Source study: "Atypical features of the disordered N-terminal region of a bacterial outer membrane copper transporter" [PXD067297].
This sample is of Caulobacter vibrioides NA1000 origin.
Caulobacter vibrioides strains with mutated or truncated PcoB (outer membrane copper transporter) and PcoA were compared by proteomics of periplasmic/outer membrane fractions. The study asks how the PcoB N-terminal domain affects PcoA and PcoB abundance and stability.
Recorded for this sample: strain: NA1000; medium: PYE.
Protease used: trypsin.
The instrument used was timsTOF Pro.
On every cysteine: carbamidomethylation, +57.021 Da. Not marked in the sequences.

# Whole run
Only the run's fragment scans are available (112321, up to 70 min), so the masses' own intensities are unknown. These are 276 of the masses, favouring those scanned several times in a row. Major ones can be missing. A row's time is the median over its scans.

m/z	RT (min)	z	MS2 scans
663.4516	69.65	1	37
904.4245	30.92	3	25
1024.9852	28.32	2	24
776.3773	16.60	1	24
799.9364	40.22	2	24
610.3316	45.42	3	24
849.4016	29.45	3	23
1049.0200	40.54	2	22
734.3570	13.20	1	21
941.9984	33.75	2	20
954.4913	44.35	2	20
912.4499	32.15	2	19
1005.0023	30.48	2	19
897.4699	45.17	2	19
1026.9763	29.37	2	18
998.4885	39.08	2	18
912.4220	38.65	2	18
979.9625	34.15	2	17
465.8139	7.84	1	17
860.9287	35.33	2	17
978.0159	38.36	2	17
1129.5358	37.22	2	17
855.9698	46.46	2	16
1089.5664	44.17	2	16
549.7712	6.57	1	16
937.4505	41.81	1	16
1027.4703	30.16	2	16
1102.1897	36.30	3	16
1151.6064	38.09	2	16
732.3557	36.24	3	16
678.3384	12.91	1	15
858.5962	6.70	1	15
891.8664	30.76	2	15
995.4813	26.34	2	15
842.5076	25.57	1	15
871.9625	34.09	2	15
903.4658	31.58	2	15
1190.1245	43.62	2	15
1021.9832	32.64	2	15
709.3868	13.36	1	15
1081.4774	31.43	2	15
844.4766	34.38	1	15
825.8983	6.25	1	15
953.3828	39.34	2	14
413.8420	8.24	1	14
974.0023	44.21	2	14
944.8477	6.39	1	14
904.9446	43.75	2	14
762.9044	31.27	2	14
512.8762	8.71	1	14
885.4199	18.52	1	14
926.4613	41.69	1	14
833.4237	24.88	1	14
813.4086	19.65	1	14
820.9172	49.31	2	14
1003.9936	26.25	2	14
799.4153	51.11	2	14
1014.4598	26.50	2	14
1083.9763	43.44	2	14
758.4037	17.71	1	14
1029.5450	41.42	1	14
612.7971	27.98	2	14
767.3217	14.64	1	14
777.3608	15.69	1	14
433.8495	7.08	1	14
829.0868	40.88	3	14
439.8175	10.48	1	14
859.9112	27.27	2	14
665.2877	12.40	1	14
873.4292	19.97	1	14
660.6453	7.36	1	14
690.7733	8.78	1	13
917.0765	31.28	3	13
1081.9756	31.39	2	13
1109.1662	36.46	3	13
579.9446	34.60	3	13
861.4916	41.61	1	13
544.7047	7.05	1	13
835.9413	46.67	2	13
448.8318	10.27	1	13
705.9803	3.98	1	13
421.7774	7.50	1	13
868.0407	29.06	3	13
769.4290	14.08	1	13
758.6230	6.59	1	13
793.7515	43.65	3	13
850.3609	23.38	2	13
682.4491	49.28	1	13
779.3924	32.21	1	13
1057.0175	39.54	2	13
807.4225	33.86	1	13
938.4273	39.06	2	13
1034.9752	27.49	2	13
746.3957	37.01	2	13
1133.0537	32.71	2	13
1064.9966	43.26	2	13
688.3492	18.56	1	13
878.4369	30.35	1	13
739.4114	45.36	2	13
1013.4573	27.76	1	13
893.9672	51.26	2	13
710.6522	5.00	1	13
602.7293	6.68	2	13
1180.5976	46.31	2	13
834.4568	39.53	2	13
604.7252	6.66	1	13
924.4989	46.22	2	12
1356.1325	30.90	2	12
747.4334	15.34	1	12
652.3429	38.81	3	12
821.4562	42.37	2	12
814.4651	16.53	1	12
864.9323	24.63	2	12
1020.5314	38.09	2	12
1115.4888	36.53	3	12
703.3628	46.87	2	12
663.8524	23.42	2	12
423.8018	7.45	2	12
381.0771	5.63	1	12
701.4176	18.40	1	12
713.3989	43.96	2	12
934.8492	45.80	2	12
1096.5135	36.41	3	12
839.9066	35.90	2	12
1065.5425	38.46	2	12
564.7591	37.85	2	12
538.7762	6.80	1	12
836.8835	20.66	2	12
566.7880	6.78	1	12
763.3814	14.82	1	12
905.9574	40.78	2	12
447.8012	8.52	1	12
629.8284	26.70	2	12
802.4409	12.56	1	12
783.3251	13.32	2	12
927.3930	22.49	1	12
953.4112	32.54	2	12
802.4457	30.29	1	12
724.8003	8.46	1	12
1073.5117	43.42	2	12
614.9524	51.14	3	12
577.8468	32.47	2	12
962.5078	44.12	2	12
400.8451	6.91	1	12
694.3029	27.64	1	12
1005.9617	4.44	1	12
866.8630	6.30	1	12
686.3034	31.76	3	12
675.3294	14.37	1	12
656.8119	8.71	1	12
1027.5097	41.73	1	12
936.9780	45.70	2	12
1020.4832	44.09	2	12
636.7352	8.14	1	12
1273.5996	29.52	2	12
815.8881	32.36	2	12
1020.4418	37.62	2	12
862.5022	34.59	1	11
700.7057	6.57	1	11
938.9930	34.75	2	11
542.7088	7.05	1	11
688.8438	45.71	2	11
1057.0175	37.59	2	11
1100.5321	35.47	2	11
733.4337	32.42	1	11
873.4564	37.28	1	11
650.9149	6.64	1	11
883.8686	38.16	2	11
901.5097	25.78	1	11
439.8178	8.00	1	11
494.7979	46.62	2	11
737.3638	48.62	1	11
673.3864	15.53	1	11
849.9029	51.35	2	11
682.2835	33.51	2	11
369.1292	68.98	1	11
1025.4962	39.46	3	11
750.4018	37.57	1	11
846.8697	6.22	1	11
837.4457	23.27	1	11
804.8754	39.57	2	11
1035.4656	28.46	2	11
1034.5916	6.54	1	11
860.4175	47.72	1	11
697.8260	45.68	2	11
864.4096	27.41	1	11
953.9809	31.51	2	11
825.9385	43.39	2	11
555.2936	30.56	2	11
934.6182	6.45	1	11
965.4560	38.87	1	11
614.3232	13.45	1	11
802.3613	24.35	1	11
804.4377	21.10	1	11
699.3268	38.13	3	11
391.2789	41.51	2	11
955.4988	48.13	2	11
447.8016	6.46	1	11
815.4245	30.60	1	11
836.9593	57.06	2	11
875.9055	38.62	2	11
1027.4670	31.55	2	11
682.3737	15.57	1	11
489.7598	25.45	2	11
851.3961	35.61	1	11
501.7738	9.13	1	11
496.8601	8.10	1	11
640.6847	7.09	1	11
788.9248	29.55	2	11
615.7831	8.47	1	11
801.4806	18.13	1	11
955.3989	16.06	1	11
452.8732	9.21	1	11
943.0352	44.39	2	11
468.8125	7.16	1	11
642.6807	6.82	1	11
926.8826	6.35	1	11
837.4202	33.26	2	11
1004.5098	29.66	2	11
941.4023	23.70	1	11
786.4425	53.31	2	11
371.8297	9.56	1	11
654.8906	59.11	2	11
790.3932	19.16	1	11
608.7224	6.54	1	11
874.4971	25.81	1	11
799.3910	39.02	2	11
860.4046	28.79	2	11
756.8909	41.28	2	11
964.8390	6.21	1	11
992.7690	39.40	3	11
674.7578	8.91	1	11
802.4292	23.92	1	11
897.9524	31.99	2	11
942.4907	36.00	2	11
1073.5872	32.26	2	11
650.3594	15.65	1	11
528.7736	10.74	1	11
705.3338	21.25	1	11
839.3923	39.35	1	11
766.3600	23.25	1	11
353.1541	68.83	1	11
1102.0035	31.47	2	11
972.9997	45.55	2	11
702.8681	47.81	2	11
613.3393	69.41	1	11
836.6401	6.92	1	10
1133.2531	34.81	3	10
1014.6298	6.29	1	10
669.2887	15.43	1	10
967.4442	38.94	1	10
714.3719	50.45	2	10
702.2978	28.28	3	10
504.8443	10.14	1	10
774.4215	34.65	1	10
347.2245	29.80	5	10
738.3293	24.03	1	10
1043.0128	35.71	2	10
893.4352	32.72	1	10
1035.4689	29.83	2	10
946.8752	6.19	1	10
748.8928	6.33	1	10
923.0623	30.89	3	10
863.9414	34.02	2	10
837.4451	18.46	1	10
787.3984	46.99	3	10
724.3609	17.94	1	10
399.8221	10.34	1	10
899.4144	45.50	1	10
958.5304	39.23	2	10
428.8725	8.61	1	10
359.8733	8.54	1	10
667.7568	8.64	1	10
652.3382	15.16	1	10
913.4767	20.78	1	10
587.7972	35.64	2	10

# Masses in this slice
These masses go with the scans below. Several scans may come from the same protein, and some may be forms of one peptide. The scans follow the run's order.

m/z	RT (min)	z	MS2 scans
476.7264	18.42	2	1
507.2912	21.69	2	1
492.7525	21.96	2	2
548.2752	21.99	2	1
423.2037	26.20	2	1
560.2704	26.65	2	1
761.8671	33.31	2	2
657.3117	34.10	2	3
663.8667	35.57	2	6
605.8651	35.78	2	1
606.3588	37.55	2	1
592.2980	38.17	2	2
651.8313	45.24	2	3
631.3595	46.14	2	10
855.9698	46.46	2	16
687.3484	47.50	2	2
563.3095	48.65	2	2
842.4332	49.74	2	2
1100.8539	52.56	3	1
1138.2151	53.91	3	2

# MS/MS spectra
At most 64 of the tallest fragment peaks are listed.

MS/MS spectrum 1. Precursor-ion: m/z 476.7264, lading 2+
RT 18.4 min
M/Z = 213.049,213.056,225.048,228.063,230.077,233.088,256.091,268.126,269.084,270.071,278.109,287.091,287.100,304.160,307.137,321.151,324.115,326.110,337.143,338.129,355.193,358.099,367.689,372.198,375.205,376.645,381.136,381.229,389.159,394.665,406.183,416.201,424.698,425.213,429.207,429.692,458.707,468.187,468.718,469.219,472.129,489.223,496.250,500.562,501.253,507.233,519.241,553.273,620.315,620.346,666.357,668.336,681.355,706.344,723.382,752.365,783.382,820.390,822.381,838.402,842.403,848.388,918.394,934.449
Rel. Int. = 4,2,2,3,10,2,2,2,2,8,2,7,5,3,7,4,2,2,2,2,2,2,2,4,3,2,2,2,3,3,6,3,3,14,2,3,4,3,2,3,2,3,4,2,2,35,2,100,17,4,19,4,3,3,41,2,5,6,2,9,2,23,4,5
Ranked matches: {"NDGLGASYR": "99%"}
Protein: Elongation factor G (fusA, B8H414)
Annotation: 425.213: y3; 496.250: y4; 553.273: y5; 666.357: y6; 723.382: y7; 838.402: y8; 230.077: b2; 287.100: b3; 321.151: y2-NH3; 706.344: y7-NH3; 820.390: y8-H2O; 213.049: b2-NH3; 269.084: b3-H2O; 270.071: b3-NH3

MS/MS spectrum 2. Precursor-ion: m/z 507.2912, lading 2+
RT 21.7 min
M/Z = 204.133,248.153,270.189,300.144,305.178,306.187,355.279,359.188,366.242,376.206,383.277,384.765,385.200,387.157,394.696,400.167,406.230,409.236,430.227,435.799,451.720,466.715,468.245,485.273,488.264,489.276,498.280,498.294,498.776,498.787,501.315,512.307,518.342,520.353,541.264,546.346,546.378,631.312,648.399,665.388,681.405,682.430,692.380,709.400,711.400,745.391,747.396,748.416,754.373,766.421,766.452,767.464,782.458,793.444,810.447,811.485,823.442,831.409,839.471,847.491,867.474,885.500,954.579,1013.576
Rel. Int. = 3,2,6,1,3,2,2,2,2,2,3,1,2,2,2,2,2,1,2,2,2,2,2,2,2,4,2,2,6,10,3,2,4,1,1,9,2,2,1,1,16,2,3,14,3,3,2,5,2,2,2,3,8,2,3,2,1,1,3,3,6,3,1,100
Ranked matches: {"RILYYTGK": "99%"}
Protein: Elongation factor G (fusA, B8H414)
Annotation: 204.133: y2; 305.178: y3; 468.245: y4; 631.312: y5; 270.189: b2; 383.277: b3; 546.346: b4; 709.400: b5; 810.447: b6; 867.474: b7; 839.471: y7-H2O; 692.380: b5-NH3; 355.279: a3; 518.342: a4; 681.405: a5; 782.458: a6; 498.294: precursor-H2O++; 498.776: precursor-NH3++; 1013.576: precursor; 541.264: int(LYYT)

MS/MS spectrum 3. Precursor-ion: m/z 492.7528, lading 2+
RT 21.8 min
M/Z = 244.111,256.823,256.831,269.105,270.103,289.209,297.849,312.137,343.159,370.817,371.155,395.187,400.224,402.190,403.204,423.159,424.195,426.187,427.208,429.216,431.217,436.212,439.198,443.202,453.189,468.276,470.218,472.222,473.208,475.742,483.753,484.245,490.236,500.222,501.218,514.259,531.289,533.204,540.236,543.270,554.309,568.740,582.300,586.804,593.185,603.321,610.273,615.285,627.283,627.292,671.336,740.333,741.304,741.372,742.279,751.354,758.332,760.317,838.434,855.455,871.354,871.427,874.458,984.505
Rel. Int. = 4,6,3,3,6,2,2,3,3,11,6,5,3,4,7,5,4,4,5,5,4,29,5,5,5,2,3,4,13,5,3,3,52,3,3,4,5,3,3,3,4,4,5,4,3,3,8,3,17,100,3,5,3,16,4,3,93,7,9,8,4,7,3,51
Ranked matches: {"LLMHSNNR": "99%"}
Protein: Elongation factor G (fusA, B8H414)
Annotation: 403.204: y3; 490.236: y4; 627.292: y5; 758.332: y6; 871.427: y7; 436.212: y7++; 582.300: b5; 472.222: y4-H2O; 473.208: y4-NH3; 610.273: y5-NH3; 740.333: y6-H2O; 741.304: y6-NH3; 371.155: y6-NH3++; 427.208: y7-H2O++; 554.309: a5; 483.753: precursor-H2O++; 484.245: precursor-NH3++; 984.505: precursor; 269.105: int(MH)

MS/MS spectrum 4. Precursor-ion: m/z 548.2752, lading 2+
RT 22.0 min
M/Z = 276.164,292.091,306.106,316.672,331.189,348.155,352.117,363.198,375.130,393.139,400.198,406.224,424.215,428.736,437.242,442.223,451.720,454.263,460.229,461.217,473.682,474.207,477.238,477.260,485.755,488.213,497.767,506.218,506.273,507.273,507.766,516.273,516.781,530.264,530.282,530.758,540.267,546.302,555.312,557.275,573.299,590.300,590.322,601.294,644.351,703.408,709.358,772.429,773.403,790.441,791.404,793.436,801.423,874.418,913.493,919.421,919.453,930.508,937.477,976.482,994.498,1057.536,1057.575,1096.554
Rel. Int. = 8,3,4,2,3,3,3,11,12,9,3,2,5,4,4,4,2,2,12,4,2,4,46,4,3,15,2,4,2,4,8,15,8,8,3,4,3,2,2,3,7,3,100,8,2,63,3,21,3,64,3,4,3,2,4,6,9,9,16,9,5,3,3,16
Ranked matches: {"TGM[Oxidation]SLLNSTR": "99%"}
Protein: Elongation factor G (fusA, B8H414)
Annotation: 276.164: y2; 363.198: y3; 477.238: y4; 590.322: y5; 703.408: y6; 790.441: y7; 937.477: y8; 994.498: y9; 306.106: b3; 393.139: b4; 506.218: b5; 573.299: y5-NH3; 772.429: y7-H2O; 773.403: y7-NH3; 919.453: y8-H2O; 460.229: y8-H2O++; 976.482: y9-H2O; 375.130: b4-H2O; 488.213: b5-H2O; 555.312: b6-CH4SO; 601.294: b6-H2O; 516.273: precursor-CH4SO++; 348.155: int(M[Oxidation]SL)

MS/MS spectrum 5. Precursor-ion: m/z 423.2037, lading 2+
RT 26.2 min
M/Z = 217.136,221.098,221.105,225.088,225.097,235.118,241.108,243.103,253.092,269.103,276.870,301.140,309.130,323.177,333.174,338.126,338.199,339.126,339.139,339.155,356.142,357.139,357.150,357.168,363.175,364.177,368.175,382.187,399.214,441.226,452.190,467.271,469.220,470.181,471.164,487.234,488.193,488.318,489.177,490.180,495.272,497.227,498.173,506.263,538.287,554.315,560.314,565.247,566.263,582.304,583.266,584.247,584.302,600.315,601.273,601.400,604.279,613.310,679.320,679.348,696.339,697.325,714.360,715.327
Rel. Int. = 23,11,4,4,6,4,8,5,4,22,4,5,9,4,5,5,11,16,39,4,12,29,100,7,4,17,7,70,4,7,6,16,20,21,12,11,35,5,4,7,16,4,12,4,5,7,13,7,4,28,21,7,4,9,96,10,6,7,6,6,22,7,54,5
Ranked matches: {"MLLMHSN": "95%"}
Protein: Elongation factor G (fusA, B8H414)
Annotation: 357.150: y3; 488.193: y4; 601.273: y5; 301.140: y5++; 714.360: y6; 339.139: y3-H2O; 470.181: y4-H2O; 471.164: y4-NH3; 583.266: y5-H2O; 584.247: y5-NH3; 697.325: y6-NH3; 217.136: a2; 225.097: int(HS); 269.103: int(MH); 382.187: int(LMH); 469.220: int(LMHS); 495.272: int(LLMH)

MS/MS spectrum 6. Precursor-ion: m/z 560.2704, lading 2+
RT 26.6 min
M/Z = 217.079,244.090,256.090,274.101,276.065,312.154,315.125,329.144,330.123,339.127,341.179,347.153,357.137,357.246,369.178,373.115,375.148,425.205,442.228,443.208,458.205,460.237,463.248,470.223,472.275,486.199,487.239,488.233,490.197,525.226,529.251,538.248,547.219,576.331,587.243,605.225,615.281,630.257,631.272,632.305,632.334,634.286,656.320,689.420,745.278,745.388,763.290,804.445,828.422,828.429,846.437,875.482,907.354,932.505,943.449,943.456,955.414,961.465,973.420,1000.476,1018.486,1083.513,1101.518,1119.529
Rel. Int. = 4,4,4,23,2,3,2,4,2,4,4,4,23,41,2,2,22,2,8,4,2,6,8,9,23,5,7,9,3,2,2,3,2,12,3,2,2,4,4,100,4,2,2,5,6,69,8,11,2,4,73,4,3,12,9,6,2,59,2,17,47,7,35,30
Ranked matches: {"TGDTLCDPLK": "99%"}
Protein: Elongation factor G (fusA, B8H414)
Annotation: 357.246: y3; 472.275: y4; 632.305: y5; 745.388: y6; 846.437: y7; 961.465: y8; 1018.486: y9; 274.101: b3; 375.148: b4; 488.233: b5; 763.290: b7; 973.420: b9; 615.281: y5-NH3; 828.429: y7-H2O; 943.456: y8-H2O; 1000.476: y9-H2O; 256.090: b3-H2O; 357.137: b4-H2O; 470.223: b5-H2O; 630.257: b6-H2O; 745.278: b7-H2O; 955.414: b9-H2O; 347.153: a4; 460.237: a5; 1119.529: precursor; 276.065: int(CD); 373.115: int(CDP); 486.199: int(LCDP); 490.197: int(DTLC)
Probable co-eluting peptide: DAGADLISAASK/2 at m/z 559.79, with 244.090: b3; 463.248: y5; 576.331: y6; 656.320: b7; 689.420: y7; 804.445: y8; 875.482: y9; 932.505: y10

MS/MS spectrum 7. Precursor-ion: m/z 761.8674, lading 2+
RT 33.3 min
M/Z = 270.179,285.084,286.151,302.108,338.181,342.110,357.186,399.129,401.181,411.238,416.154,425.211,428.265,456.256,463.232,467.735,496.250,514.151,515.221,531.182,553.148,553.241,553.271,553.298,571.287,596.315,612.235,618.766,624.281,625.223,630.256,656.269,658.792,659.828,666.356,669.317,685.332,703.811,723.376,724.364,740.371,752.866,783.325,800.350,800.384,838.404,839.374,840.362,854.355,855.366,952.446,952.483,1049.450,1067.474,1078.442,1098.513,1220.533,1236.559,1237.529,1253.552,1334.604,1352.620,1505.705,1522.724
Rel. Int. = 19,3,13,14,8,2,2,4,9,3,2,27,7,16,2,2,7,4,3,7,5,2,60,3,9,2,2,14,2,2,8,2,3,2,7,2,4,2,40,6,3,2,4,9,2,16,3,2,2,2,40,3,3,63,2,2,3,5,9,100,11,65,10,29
Compared with scan 1, this peptide measures about 570.28 Da heavier. Recurring here: scan 1's y3, y4, y5, y6, y7 and y8. Shifted by that mass: scan 1's b2 to 800.350 (b7 here).
Ranked matches: {"AVVWDNDGLGASYR": "99%"}
Protein: Elongation factor G (fusA, B8H414)
Annotation: 338.181: y2; 425.211: y3; 496.250: y4; 553.271: y5; 666.356: y6; 723.376: y7; 838.404: y8; 952.446: y9; 1067.474: y10; 1253.552: y11; 1352.620: y12; 270.179: b3; 456.256: b4; 571.287: b5; 685.332: b6; 800.350: b7; 1098.513: b11; 618.766: y11-NH3++; 1334.604: y12-H2O; 783.325: b7-NH3; 839.374: b8-H2O; 428.265: a4; 752.866: precursor-H2O++; 1522.724: precursor; 401.181: int(VWD); 416.154: int(WDN); 515.221: int(VWDN); 531.182: int(WDND)

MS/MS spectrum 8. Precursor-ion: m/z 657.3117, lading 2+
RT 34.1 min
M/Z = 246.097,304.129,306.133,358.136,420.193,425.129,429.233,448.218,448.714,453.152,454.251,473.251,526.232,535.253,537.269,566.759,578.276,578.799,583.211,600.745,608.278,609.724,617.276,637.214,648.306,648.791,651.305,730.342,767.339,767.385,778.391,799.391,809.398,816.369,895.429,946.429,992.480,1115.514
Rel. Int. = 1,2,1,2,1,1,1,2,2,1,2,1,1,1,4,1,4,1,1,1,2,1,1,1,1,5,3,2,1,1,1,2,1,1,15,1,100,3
Ranked matches: {"GTYPPFNFQDK": "99%"}
Protein: Cystine-binding protein (CCNA_01508, A0A0H3C890)
Annotation: 537.269: y4; 651.305: y5; 895.429: y7; 448.218: y7++; 992.480: y8; 578.276: y9++; 304.129: b3-H2O; 648.306: precursor-H2O++; 648.791: precursor-NH3++

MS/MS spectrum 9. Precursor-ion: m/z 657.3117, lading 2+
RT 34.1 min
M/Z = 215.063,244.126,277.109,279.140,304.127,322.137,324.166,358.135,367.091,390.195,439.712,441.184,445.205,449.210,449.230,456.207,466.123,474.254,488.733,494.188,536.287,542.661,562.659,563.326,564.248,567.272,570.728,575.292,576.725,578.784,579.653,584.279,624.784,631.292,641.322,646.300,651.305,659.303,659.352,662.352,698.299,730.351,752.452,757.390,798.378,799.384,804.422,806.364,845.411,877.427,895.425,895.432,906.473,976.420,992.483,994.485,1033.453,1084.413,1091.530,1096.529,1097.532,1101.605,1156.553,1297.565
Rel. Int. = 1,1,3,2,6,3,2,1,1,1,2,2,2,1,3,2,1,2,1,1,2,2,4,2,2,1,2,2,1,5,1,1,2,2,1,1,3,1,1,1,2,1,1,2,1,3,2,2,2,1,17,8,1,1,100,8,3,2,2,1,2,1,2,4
The same precursor as scan 8 and at about the same time. Recurring here: scan 8's y5, y7 and y8.
Ranked matches: {"GTYPPFNFQDK": "99%"}
Protein: Cystine-binding protein (CCNA_01508, A0A0H3C890)
Annotation: 390.195: y3; 651.305: y5; 798.378: y6; 895.432: y7; 992.483: y8; 322.137: b3; 244.126: y2-H2O; 877.427: y7-H2O; 439.712: y7-NH3++; 304.127: b3-H2O

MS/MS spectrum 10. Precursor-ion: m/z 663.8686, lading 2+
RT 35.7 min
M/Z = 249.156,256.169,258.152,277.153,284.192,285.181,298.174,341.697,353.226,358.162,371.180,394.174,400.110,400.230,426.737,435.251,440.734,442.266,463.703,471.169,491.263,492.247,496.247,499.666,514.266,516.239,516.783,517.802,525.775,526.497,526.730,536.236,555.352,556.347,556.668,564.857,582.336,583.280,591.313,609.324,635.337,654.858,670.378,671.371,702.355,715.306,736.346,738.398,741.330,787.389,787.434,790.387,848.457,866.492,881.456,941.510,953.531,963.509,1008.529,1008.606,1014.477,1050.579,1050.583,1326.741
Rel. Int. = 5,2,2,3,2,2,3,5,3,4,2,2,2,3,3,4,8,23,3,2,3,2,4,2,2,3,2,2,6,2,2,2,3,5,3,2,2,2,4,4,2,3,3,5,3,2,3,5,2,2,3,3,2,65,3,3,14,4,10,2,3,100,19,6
Ranked matches: {"YLPSPVDIPPTK": "99%"}
Protein: Elongation factor G (fusA, B8H414)
Annotation: 442.266: y4; 555.352: y5; 670.378: y6; 866.492: y8; 953.531: y9; 1050.583: y10; 582.336: y11++; 277.153: b2; 654.858: precursor-H2O++; 298.174: int(LPS); 609.324: int(PSPVDI)

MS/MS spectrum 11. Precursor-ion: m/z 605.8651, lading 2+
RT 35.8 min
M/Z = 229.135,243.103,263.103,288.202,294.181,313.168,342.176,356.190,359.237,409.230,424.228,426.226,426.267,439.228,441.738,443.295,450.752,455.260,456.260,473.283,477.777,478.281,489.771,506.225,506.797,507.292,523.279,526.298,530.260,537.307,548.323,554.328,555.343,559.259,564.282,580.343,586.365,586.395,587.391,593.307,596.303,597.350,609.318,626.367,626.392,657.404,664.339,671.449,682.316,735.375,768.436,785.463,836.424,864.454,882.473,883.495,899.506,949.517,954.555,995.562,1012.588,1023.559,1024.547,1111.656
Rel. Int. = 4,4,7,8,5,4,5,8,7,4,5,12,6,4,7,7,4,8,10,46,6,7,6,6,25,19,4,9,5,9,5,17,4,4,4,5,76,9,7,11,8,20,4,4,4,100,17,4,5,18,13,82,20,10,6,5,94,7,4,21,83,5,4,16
Ranked matches: {"VVINQAINALR": "99%"}
Protein: Cystine-binding protein (CCNA_01508, A0A0H3C890)
Annotation: 288.202: y2; 359.237: y3; 473.283: y4; 586.365: y5; 657.404: y6; 785.463: y7; 899.506: y8; 1012.588: y9; 506.797: y9++; 1111.656: y10; 426.267: b4; 554.328: b5; 456.260: y4-NH3; 768.436: y7-NH3; 882.473: y8-NH3; 441.738: y8-NH3++; 995.562: y9-NH3; 537.307: b5-NH3; 597.350: precursor-NH3++; 356.190: int(INQ); 455.260: int(VINQ)
Probable co-eluting peptide: FDLTAAANFNK/2 at m/z 606.31, with 263.103: b2; 593.307: y5; 664.339: y6; 735.375: y7; 836.424: y8

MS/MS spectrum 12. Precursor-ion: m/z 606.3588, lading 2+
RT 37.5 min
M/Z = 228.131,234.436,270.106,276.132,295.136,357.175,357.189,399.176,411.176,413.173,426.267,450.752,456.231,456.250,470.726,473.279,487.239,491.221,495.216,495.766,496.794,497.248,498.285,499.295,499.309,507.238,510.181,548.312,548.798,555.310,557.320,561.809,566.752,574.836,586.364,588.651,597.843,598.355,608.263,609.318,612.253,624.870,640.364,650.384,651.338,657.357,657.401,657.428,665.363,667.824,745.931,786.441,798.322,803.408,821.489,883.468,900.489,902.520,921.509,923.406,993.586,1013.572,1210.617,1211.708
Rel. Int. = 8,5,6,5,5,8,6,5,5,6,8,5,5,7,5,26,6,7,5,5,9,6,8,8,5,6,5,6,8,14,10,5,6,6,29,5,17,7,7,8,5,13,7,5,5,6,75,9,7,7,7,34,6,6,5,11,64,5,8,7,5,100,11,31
Relative to scan 11, the neutral mass is about 0.99 Da heavier. The peaks in common include that scan's b4, y4, y5 and y6. Moved by the same mass: that scan's b5 to 555.310, y7 to 786.441, y8 to 900.489, y9 to 1013.572.
Ranked matches: {"VVINQ[Deamidated]AINALR": "99%"}
Protein: Cystine-binding protein (CCNA_01508, A0A0H3C890)
Annotation: 473.279: y4; 586.364: y5; 657.401: y6; 786.441: y7; 900.489: y8; 450.752: y8++; 1013.572: y9; 426.267: b4; 555.310: b5; 456.250: y4-NH3; 640.364: y6-NH3; 883.468: y8-NH3; 548.312: y10-NH3++; 609.318: b6-NH3; 597.843: precursor-NH3++; 1211.708: precursor; 357.175: int(INQ[Deamidated])

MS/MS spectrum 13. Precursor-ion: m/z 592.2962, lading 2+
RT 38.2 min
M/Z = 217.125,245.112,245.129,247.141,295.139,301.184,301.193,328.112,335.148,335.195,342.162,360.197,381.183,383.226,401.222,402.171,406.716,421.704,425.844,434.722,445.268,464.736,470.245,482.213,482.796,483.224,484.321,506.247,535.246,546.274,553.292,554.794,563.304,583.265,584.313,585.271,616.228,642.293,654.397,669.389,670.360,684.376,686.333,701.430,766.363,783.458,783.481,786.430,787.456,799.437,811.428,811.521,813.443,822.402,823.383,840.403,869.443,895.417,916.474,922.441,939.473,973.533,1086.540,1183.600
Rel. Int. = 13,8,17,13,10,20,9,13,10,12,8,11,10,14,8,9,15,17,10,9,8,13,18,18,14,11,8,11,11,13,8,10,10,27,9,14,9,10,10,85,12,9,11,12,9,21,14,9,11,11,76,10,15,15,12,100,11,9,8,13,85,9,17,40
Ranked matches: {"PFVGSLTFCR": "99%"}
Protein: Elongation factor G (fusA, B8H414)
Annotation: 335.148: y2; 482.213: y3; 583.265: y4; 840.403: y7; 939.473: y8; 470.245: y8++; 1086.540: y9; 245.129: b2; 401.222: b4; 766.363: y6-NH3; 822.402: y7-H2O; 823.383: y7-NH3; 922.441: y8-NH3; 684.376: b7-H2O

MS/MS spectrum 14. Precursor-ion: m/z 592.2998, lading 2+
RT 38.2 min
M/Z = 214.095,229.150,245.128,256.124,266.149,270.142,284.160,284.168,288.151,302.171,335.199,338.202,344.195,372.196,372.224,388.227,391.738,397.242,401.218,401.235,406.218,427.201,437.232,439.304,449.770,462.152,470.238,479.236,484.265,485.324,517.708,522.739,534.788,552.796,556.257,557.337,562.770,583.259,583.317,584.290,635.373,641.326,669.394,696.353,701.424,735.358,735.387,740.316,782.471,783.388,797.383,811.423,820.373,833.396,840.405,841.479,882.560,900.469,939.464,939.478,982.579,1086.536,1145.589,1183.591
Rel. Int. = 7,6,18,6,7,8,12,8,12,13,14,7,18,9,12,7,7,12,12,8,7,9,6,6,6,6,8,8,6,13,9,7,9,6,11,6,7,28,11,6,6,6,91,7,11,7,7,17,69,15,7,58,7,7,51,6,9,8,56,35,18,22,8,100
The same precursor as scan 13 and at about the same time. Recurring here: that scan's b2, b4, y4, y7, y8, y8++ and y9.
Ranked matches: {"PFVGSLTFCR": "99%"}
Protein: Elongation factor G (fusA, B8H414)
Annotation: 583.259: y4; 696.353: y5; 783.388: y6; 840.405: y7; 939.478: y8; 470.238: y8++; 1086.536: y9; 245.128: b2; 344.195: b3; 401.218: b4; 583.317: b6-H2O; 1183.591: precursor; 284.160: int(SLT-H2O); 302.171: int(SLT)

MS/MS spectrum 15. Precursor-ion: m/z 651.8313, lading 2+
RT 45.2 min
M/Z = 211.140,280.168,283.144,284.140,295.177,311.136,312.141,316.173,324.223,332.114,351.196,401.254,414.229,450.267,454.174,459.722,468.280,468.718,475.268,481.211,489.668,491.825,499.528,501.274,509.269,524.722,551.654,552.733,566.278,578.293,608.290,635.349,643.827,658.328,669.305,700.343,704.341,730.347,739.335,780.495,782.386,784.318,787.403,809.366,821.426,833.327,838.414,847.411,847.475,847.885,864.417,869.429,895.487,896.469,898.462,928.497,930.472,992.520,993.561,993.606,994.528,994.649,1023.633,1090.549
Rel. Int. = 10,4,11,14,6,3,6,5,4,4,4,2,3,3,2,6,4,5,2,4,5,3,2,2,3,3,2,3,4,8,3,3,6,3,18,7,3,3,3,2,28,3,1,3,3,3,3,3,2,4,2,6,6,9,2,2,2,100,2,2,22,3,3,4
Ranked matches: {"FYPILCGSAFK": "99%"}
Protein: Elongation factor G (fusA, B8H414)
Annotation: 509.269: y5; 669.305: y6; 782.386: y7; 895.487: y8; 992.520: y9; 578.293: y10++; 311.136: b2; 283.144: a2

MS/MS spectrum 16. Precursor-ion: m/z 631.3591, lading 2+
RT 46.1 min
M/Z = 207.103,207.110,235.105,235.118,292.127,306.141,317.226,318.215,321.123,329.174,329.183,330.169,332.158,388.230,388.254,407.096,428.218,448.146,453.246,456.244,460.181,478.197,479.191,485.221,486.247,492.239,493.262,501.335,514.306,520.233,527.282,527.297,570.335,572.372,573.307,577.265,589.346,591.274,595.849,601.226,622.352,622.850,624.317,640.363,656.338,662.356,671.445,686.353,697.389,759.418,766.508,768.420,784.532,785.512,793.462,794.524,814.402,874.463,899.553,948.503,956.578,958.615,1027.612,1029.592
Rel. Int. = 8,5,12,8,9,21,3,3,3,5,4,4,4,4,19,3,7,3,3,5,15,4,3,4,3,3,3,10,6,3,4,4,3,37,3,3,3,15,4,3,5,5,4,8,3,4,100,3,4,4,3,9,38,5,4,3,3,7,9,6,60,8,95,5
Ranked matches: {"AYAGDIVALAGLK": "99%"}
Protein: Elongation factor G (fusA, B8H414)
Annotation: 388.254: y4; 501.335: y5; 572.372: y6; 671.445: y7; 784.532: y8; 899.553: y9; 956.578: y10; 1027.612: y11; 514.306: y11++; 595.849: y12++; 235.105: b2; 306.141: b3; 478.197: b5; 591.274: b6; 874.463: b9; 460.181: b5-H2O; 207.110: a2; 622.352: precursor-H2O++; 622.850: precursor-NH3++; 292.127: int(YAG)

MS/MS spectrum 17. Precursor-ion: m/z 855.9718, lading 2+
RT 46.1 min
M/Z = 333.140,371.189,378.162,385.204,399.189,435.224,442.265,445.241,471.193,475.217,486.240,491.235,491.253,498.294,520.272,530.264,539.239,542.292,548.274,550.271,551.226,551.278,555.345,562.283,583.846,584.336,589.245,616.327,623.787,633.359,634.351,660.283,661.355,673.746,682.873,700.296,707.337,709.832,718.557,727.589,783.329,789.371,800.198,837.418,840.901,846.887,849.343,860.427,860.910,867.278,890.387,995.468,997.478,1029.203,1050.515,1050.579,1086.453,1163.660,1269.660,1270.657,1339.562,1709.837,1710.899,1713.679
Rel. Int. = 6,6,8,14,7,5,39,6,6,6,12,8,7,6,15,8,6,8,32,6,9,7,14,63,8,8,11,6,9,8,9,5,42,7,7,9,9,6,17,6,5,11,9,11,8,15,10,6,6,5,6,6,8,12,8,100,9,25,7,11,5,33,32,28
Against scan 10, this peptide measures about 384.21 Da heavier. Recurring here: scan 10's y4, y5 and y10. Shifted by that mass: that scan's b2 to 661.355 (b6 here).
Ranked matches: {"AVVDYLPSPVDIPPTK": "85%"}
Protein: Elongation factor G (fusA, B8H414)
Annotation: 442.265: y4; 555.345: y5; 1050.579: y10; 1163.660: y11; 385.204: b4; 548.274: b5; 661.355: b6; 1269.660: b12; 530.264: b5-H2O; 520.272: a5; 633.359: a6; 378.162: int(VDY); 399.189: int(SPVD)

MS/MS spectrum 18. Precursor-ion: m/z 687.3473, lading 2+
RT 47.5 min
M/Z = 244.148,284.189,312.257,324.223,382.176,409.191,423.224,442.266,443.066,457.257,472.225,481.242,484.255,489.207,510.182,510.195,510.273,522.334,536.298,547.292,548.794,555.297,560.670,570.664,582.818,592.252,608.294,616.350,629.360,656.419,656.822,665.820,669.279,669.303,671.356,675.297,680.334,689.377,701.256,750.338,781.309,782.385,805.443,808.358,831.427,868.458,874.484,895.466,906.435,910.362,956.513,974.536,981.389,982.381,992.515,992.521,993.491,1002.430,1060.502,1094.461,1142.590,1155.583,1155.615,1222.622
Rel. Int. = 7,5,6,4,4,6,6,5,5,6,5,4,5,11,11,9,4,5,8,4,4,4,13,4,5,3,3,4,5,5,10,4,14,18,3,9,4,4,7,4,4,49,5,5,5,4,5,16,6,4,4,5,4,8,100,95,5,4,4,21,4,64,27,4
Against scan 15, the neutral mass is about 71.03 Da heavier. Shared peaks include that scan's y6, y7 and y9. Moved by the same mass: scan 15's b2 to 382.176 (b3 here).
Ranked matches: {"AFYPILCGSAFK": "90%"}
Protein: Elongation factor G (fusA, B8H414)
Annotation: 669.303: y6; 782.385: y7; 895.466: y8; 992.521: y9; 1155.583: y10; 382.176: b3; 484.255: int(PILC)

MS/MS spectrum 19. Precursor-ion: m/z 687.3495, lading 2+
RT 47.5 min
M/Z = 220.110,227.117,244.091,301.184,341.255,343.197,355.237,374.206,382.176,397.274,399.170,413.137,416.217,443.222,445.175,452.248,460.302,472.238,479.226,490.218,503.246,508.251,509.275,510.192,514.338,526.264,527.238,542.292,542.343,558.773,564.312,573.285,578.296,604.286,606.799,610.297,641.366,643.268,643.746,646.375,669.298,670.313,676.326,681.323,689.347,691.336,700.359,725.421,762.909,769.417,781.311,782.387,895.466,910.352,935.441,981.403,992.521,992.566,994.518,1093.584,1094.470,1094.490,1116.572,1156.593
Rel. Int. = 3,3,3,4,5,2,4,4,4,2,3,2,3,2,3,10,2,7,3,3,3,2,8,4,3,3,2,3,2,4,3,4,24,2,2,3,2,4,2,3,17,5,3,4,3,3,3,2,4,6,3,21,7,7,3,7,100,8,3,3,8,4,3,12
The same precursor as scan 18 and at about the same time. Shared peaks include scan 18's b3, y6, y7, y8 and y9.
Ranked matches: {"AFYPILCGSAFK": "99%"}
Protein: Elongation factor G (fusA, B8H414)
Annotation: 452.248: y4; 509.275: y5; 669.298: y6; 782.387: y7; 895.466: y8; 992.521: y9; 578.296: y10++; 382.176: b3; 479.226: b4; 374.206: int(YPI)

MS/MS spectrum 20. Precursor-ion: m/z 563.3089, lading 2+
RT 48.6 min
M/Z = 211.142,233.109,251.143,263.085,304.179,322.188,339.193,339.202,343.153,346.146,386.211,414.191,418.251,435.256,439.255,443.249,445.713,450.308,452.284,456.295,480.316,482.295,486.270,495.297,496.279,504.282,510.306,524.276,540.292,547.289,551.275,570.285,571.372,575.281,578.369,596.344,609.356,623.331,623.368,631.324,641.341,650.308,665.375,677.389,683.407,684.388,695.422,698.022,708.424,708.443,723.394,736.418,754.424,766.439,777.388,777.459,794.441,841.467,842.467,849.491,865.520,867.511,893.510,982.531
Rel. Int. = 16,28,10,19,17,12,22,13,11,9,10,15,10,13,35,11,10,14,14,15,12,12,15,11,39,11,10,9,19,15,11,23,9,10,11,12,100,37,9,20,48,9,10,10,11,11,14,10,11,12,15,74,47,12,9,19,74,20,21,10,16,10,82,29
Ranked matches: {"GVQPLLDAVVD": "98%"}
Protein: Elongation factor G (fusA, B8H414)
Annotation: 233.109: y2; 631.324: y6; 841.467: y8; 495.297: b5; 723.394: b7; 794.441: b8; 893.510: b9; 865.520: a9

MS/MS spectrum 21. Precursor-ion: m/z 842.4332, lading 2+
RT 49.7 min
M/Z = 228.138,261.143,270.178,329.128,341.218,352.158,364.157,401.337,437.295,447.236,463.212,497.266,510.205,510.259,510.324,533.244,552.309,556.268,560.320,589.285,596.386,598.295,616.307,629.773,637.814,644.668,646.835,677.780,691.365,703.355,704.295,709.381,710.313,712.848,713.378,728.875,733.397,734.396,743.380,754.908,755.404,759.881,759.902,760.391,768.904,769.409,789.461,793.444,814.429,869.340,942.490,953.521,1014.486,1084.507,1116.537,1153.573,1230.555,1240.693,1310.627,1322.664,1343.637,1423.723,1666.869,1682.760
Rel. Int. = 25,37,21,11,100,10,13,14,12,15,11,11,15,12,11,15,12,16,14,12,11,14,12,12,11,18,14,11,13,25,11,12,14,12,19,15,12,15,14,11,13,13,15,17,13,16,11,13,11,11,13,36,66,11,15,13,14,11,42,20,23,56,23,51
Ranked matches: {"LNIIDTPGHVDFTIE": "99%"}
Protein: Elongation factor G (fusA, B8H414)
Annotation: 261.143: y2; 1014.486: y9; 1230.555: y11; 1343.637: y12; 728.875: y13++; 228.138: b2; 341.218: b3; 1322.664: b12; 1423.723: b13; 768.904: b14++; 552.309: b5-NH3; 703.355: b13-H2O++; 759.902: b14-H2O++; 760.391: b14-NH3++; 352.158: int(HVD); 769.409: b14++ M+1

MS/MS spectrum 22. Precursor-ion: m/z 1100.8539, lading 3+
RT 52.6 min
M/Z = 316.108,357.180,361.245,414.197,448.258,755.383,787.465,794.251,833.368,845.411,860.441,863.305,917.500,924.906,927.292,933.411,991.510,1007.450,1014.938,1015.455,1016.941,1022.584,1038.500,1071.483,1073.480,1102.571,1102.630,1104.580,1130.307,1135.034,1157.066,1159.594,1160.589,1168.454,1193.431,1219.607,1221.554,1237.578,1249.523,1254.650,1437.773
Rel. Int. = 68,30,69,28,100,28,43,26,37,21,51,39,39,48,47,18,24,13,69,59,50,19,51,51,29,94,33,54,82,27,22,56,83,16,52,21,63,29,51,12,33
Ranked matches: {"AYLVENAVELDDDAM[Oxidation]EAYLGGEEPSIETIK": "60%"}
Protein: Elongation factor G (fusA, B8H414), if the peptide is right
Annotation: 361.245: y3; 787.465: y7; 1159.594: y11; 860.441: b8; 1102.571: b10; 1254.650: y12-H2O

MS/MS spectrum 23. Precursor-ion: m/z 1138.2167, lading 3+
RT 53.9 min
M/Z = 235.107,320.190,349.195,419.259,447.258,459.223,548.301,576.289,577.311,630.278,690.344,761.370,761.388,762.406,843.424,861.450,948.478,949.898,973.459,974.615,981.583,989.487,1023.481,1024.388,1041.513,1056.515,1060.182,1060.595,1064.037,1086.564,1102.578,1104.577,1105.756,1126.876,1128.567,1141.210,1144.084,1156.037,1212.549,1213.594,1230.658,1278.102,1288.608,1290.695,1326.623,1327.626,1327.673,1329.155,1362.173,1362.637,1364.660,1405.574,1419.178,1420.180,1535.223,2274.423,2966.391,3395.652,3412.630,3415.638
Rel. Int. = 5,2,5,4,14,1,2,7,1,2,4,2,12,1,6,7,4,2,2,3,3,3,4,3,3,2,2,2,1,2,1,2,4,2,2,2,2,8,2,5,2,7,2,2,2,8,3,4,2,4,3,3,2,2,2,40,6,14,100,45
Ranked matches: {"AYLVENAVELDDDAMEAYLGGEEPSIETIKK": "90%"}
Protein: Elongation factor G (fusA, B8H414)
Annotation: 1230.658: y11; 1156.037: y21++; 1326.623: y24++; 1362.173: y25++; 1419.178: y26++; 2966.391: y27; 1060.182: y29+++; 235.107: b2; 447.258: b4; 690.344: b6; 761.388: b7; 989.487: b9; 1102.578: b10; 843.424: b8-NH3; 3412.630: precursor

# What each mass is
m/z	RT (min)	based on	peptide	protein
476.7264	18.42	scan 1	NDGLGASYR	fusA
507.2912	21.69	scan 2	RILYYTGK	fusA
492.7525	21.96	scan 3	LLMHSNNR	fusA
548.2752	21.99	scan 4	TGM[Oxidation]SLLNSTR	fusA
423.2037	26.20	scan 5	MLLMHSN	fusA
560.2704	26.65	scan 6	TGDTLCDPLK	fusA
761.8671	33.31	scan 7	AVVWDNDGLGASYR	fusA
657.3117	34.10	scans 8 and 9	GTYPPFNFQDK	Cystine-binding protein (A0A0H3C890)
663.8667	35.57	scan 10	YLPSPVDIPPTK	fusA
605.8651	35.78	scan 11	VVINQAINALR	Cystine-binding protein (A0A0H3C890)
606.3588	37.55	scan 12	VVINQ[Deamidated]AINALR	Cystine-binding protein (A0A0H3C890)
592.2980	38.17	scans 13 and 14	PFVGSLTFCR	fusA
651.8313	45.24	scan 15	FYPILCGSAFK	fusA
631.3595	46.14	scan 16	AYAGDIVALAGLK	fusA
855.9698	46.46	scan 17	AVVDYLPSPVDIPPTK	fusA
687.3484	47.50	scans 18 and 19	AFYPILCGSAFK	fusA
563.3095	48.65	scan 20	GVQPLLDAVVD	fusA
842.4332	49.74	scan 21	LNIIDTPGHVDFTIE	fusA
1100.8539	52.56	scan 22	AYLVENAVELDDDAM[Oxidation]EAYLGGEEPSIETIK (uncertain)	fusA, if the peptide is right
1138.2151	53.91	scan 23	AYLVENAVELDDDAMEAYLGGEEPSIETIKK	fusA

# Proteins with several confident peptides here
- Scans 1, 2, 3, 4, 5, 6, 7, 10, 13, 14, 15, 16, 17, 18, 19, 20, 21 and 23: 16 peptides of Elongation factor G (fusA, B8H414). These scans cover residues 29-36, 77-91, 183-196, 213-243, 253-264, 267-289, 320-329, 337-346, 355-363, 369-381 and 385-394 of its 692 residues. Scan 22 may belong here too.
- Scans 8, 9, 11 and 12: 2 peptides of Cystine-binding protein (CCNA_01508, A0A0H3C890). These scans cover residues 47-57 and 232-242 of its 261 residues.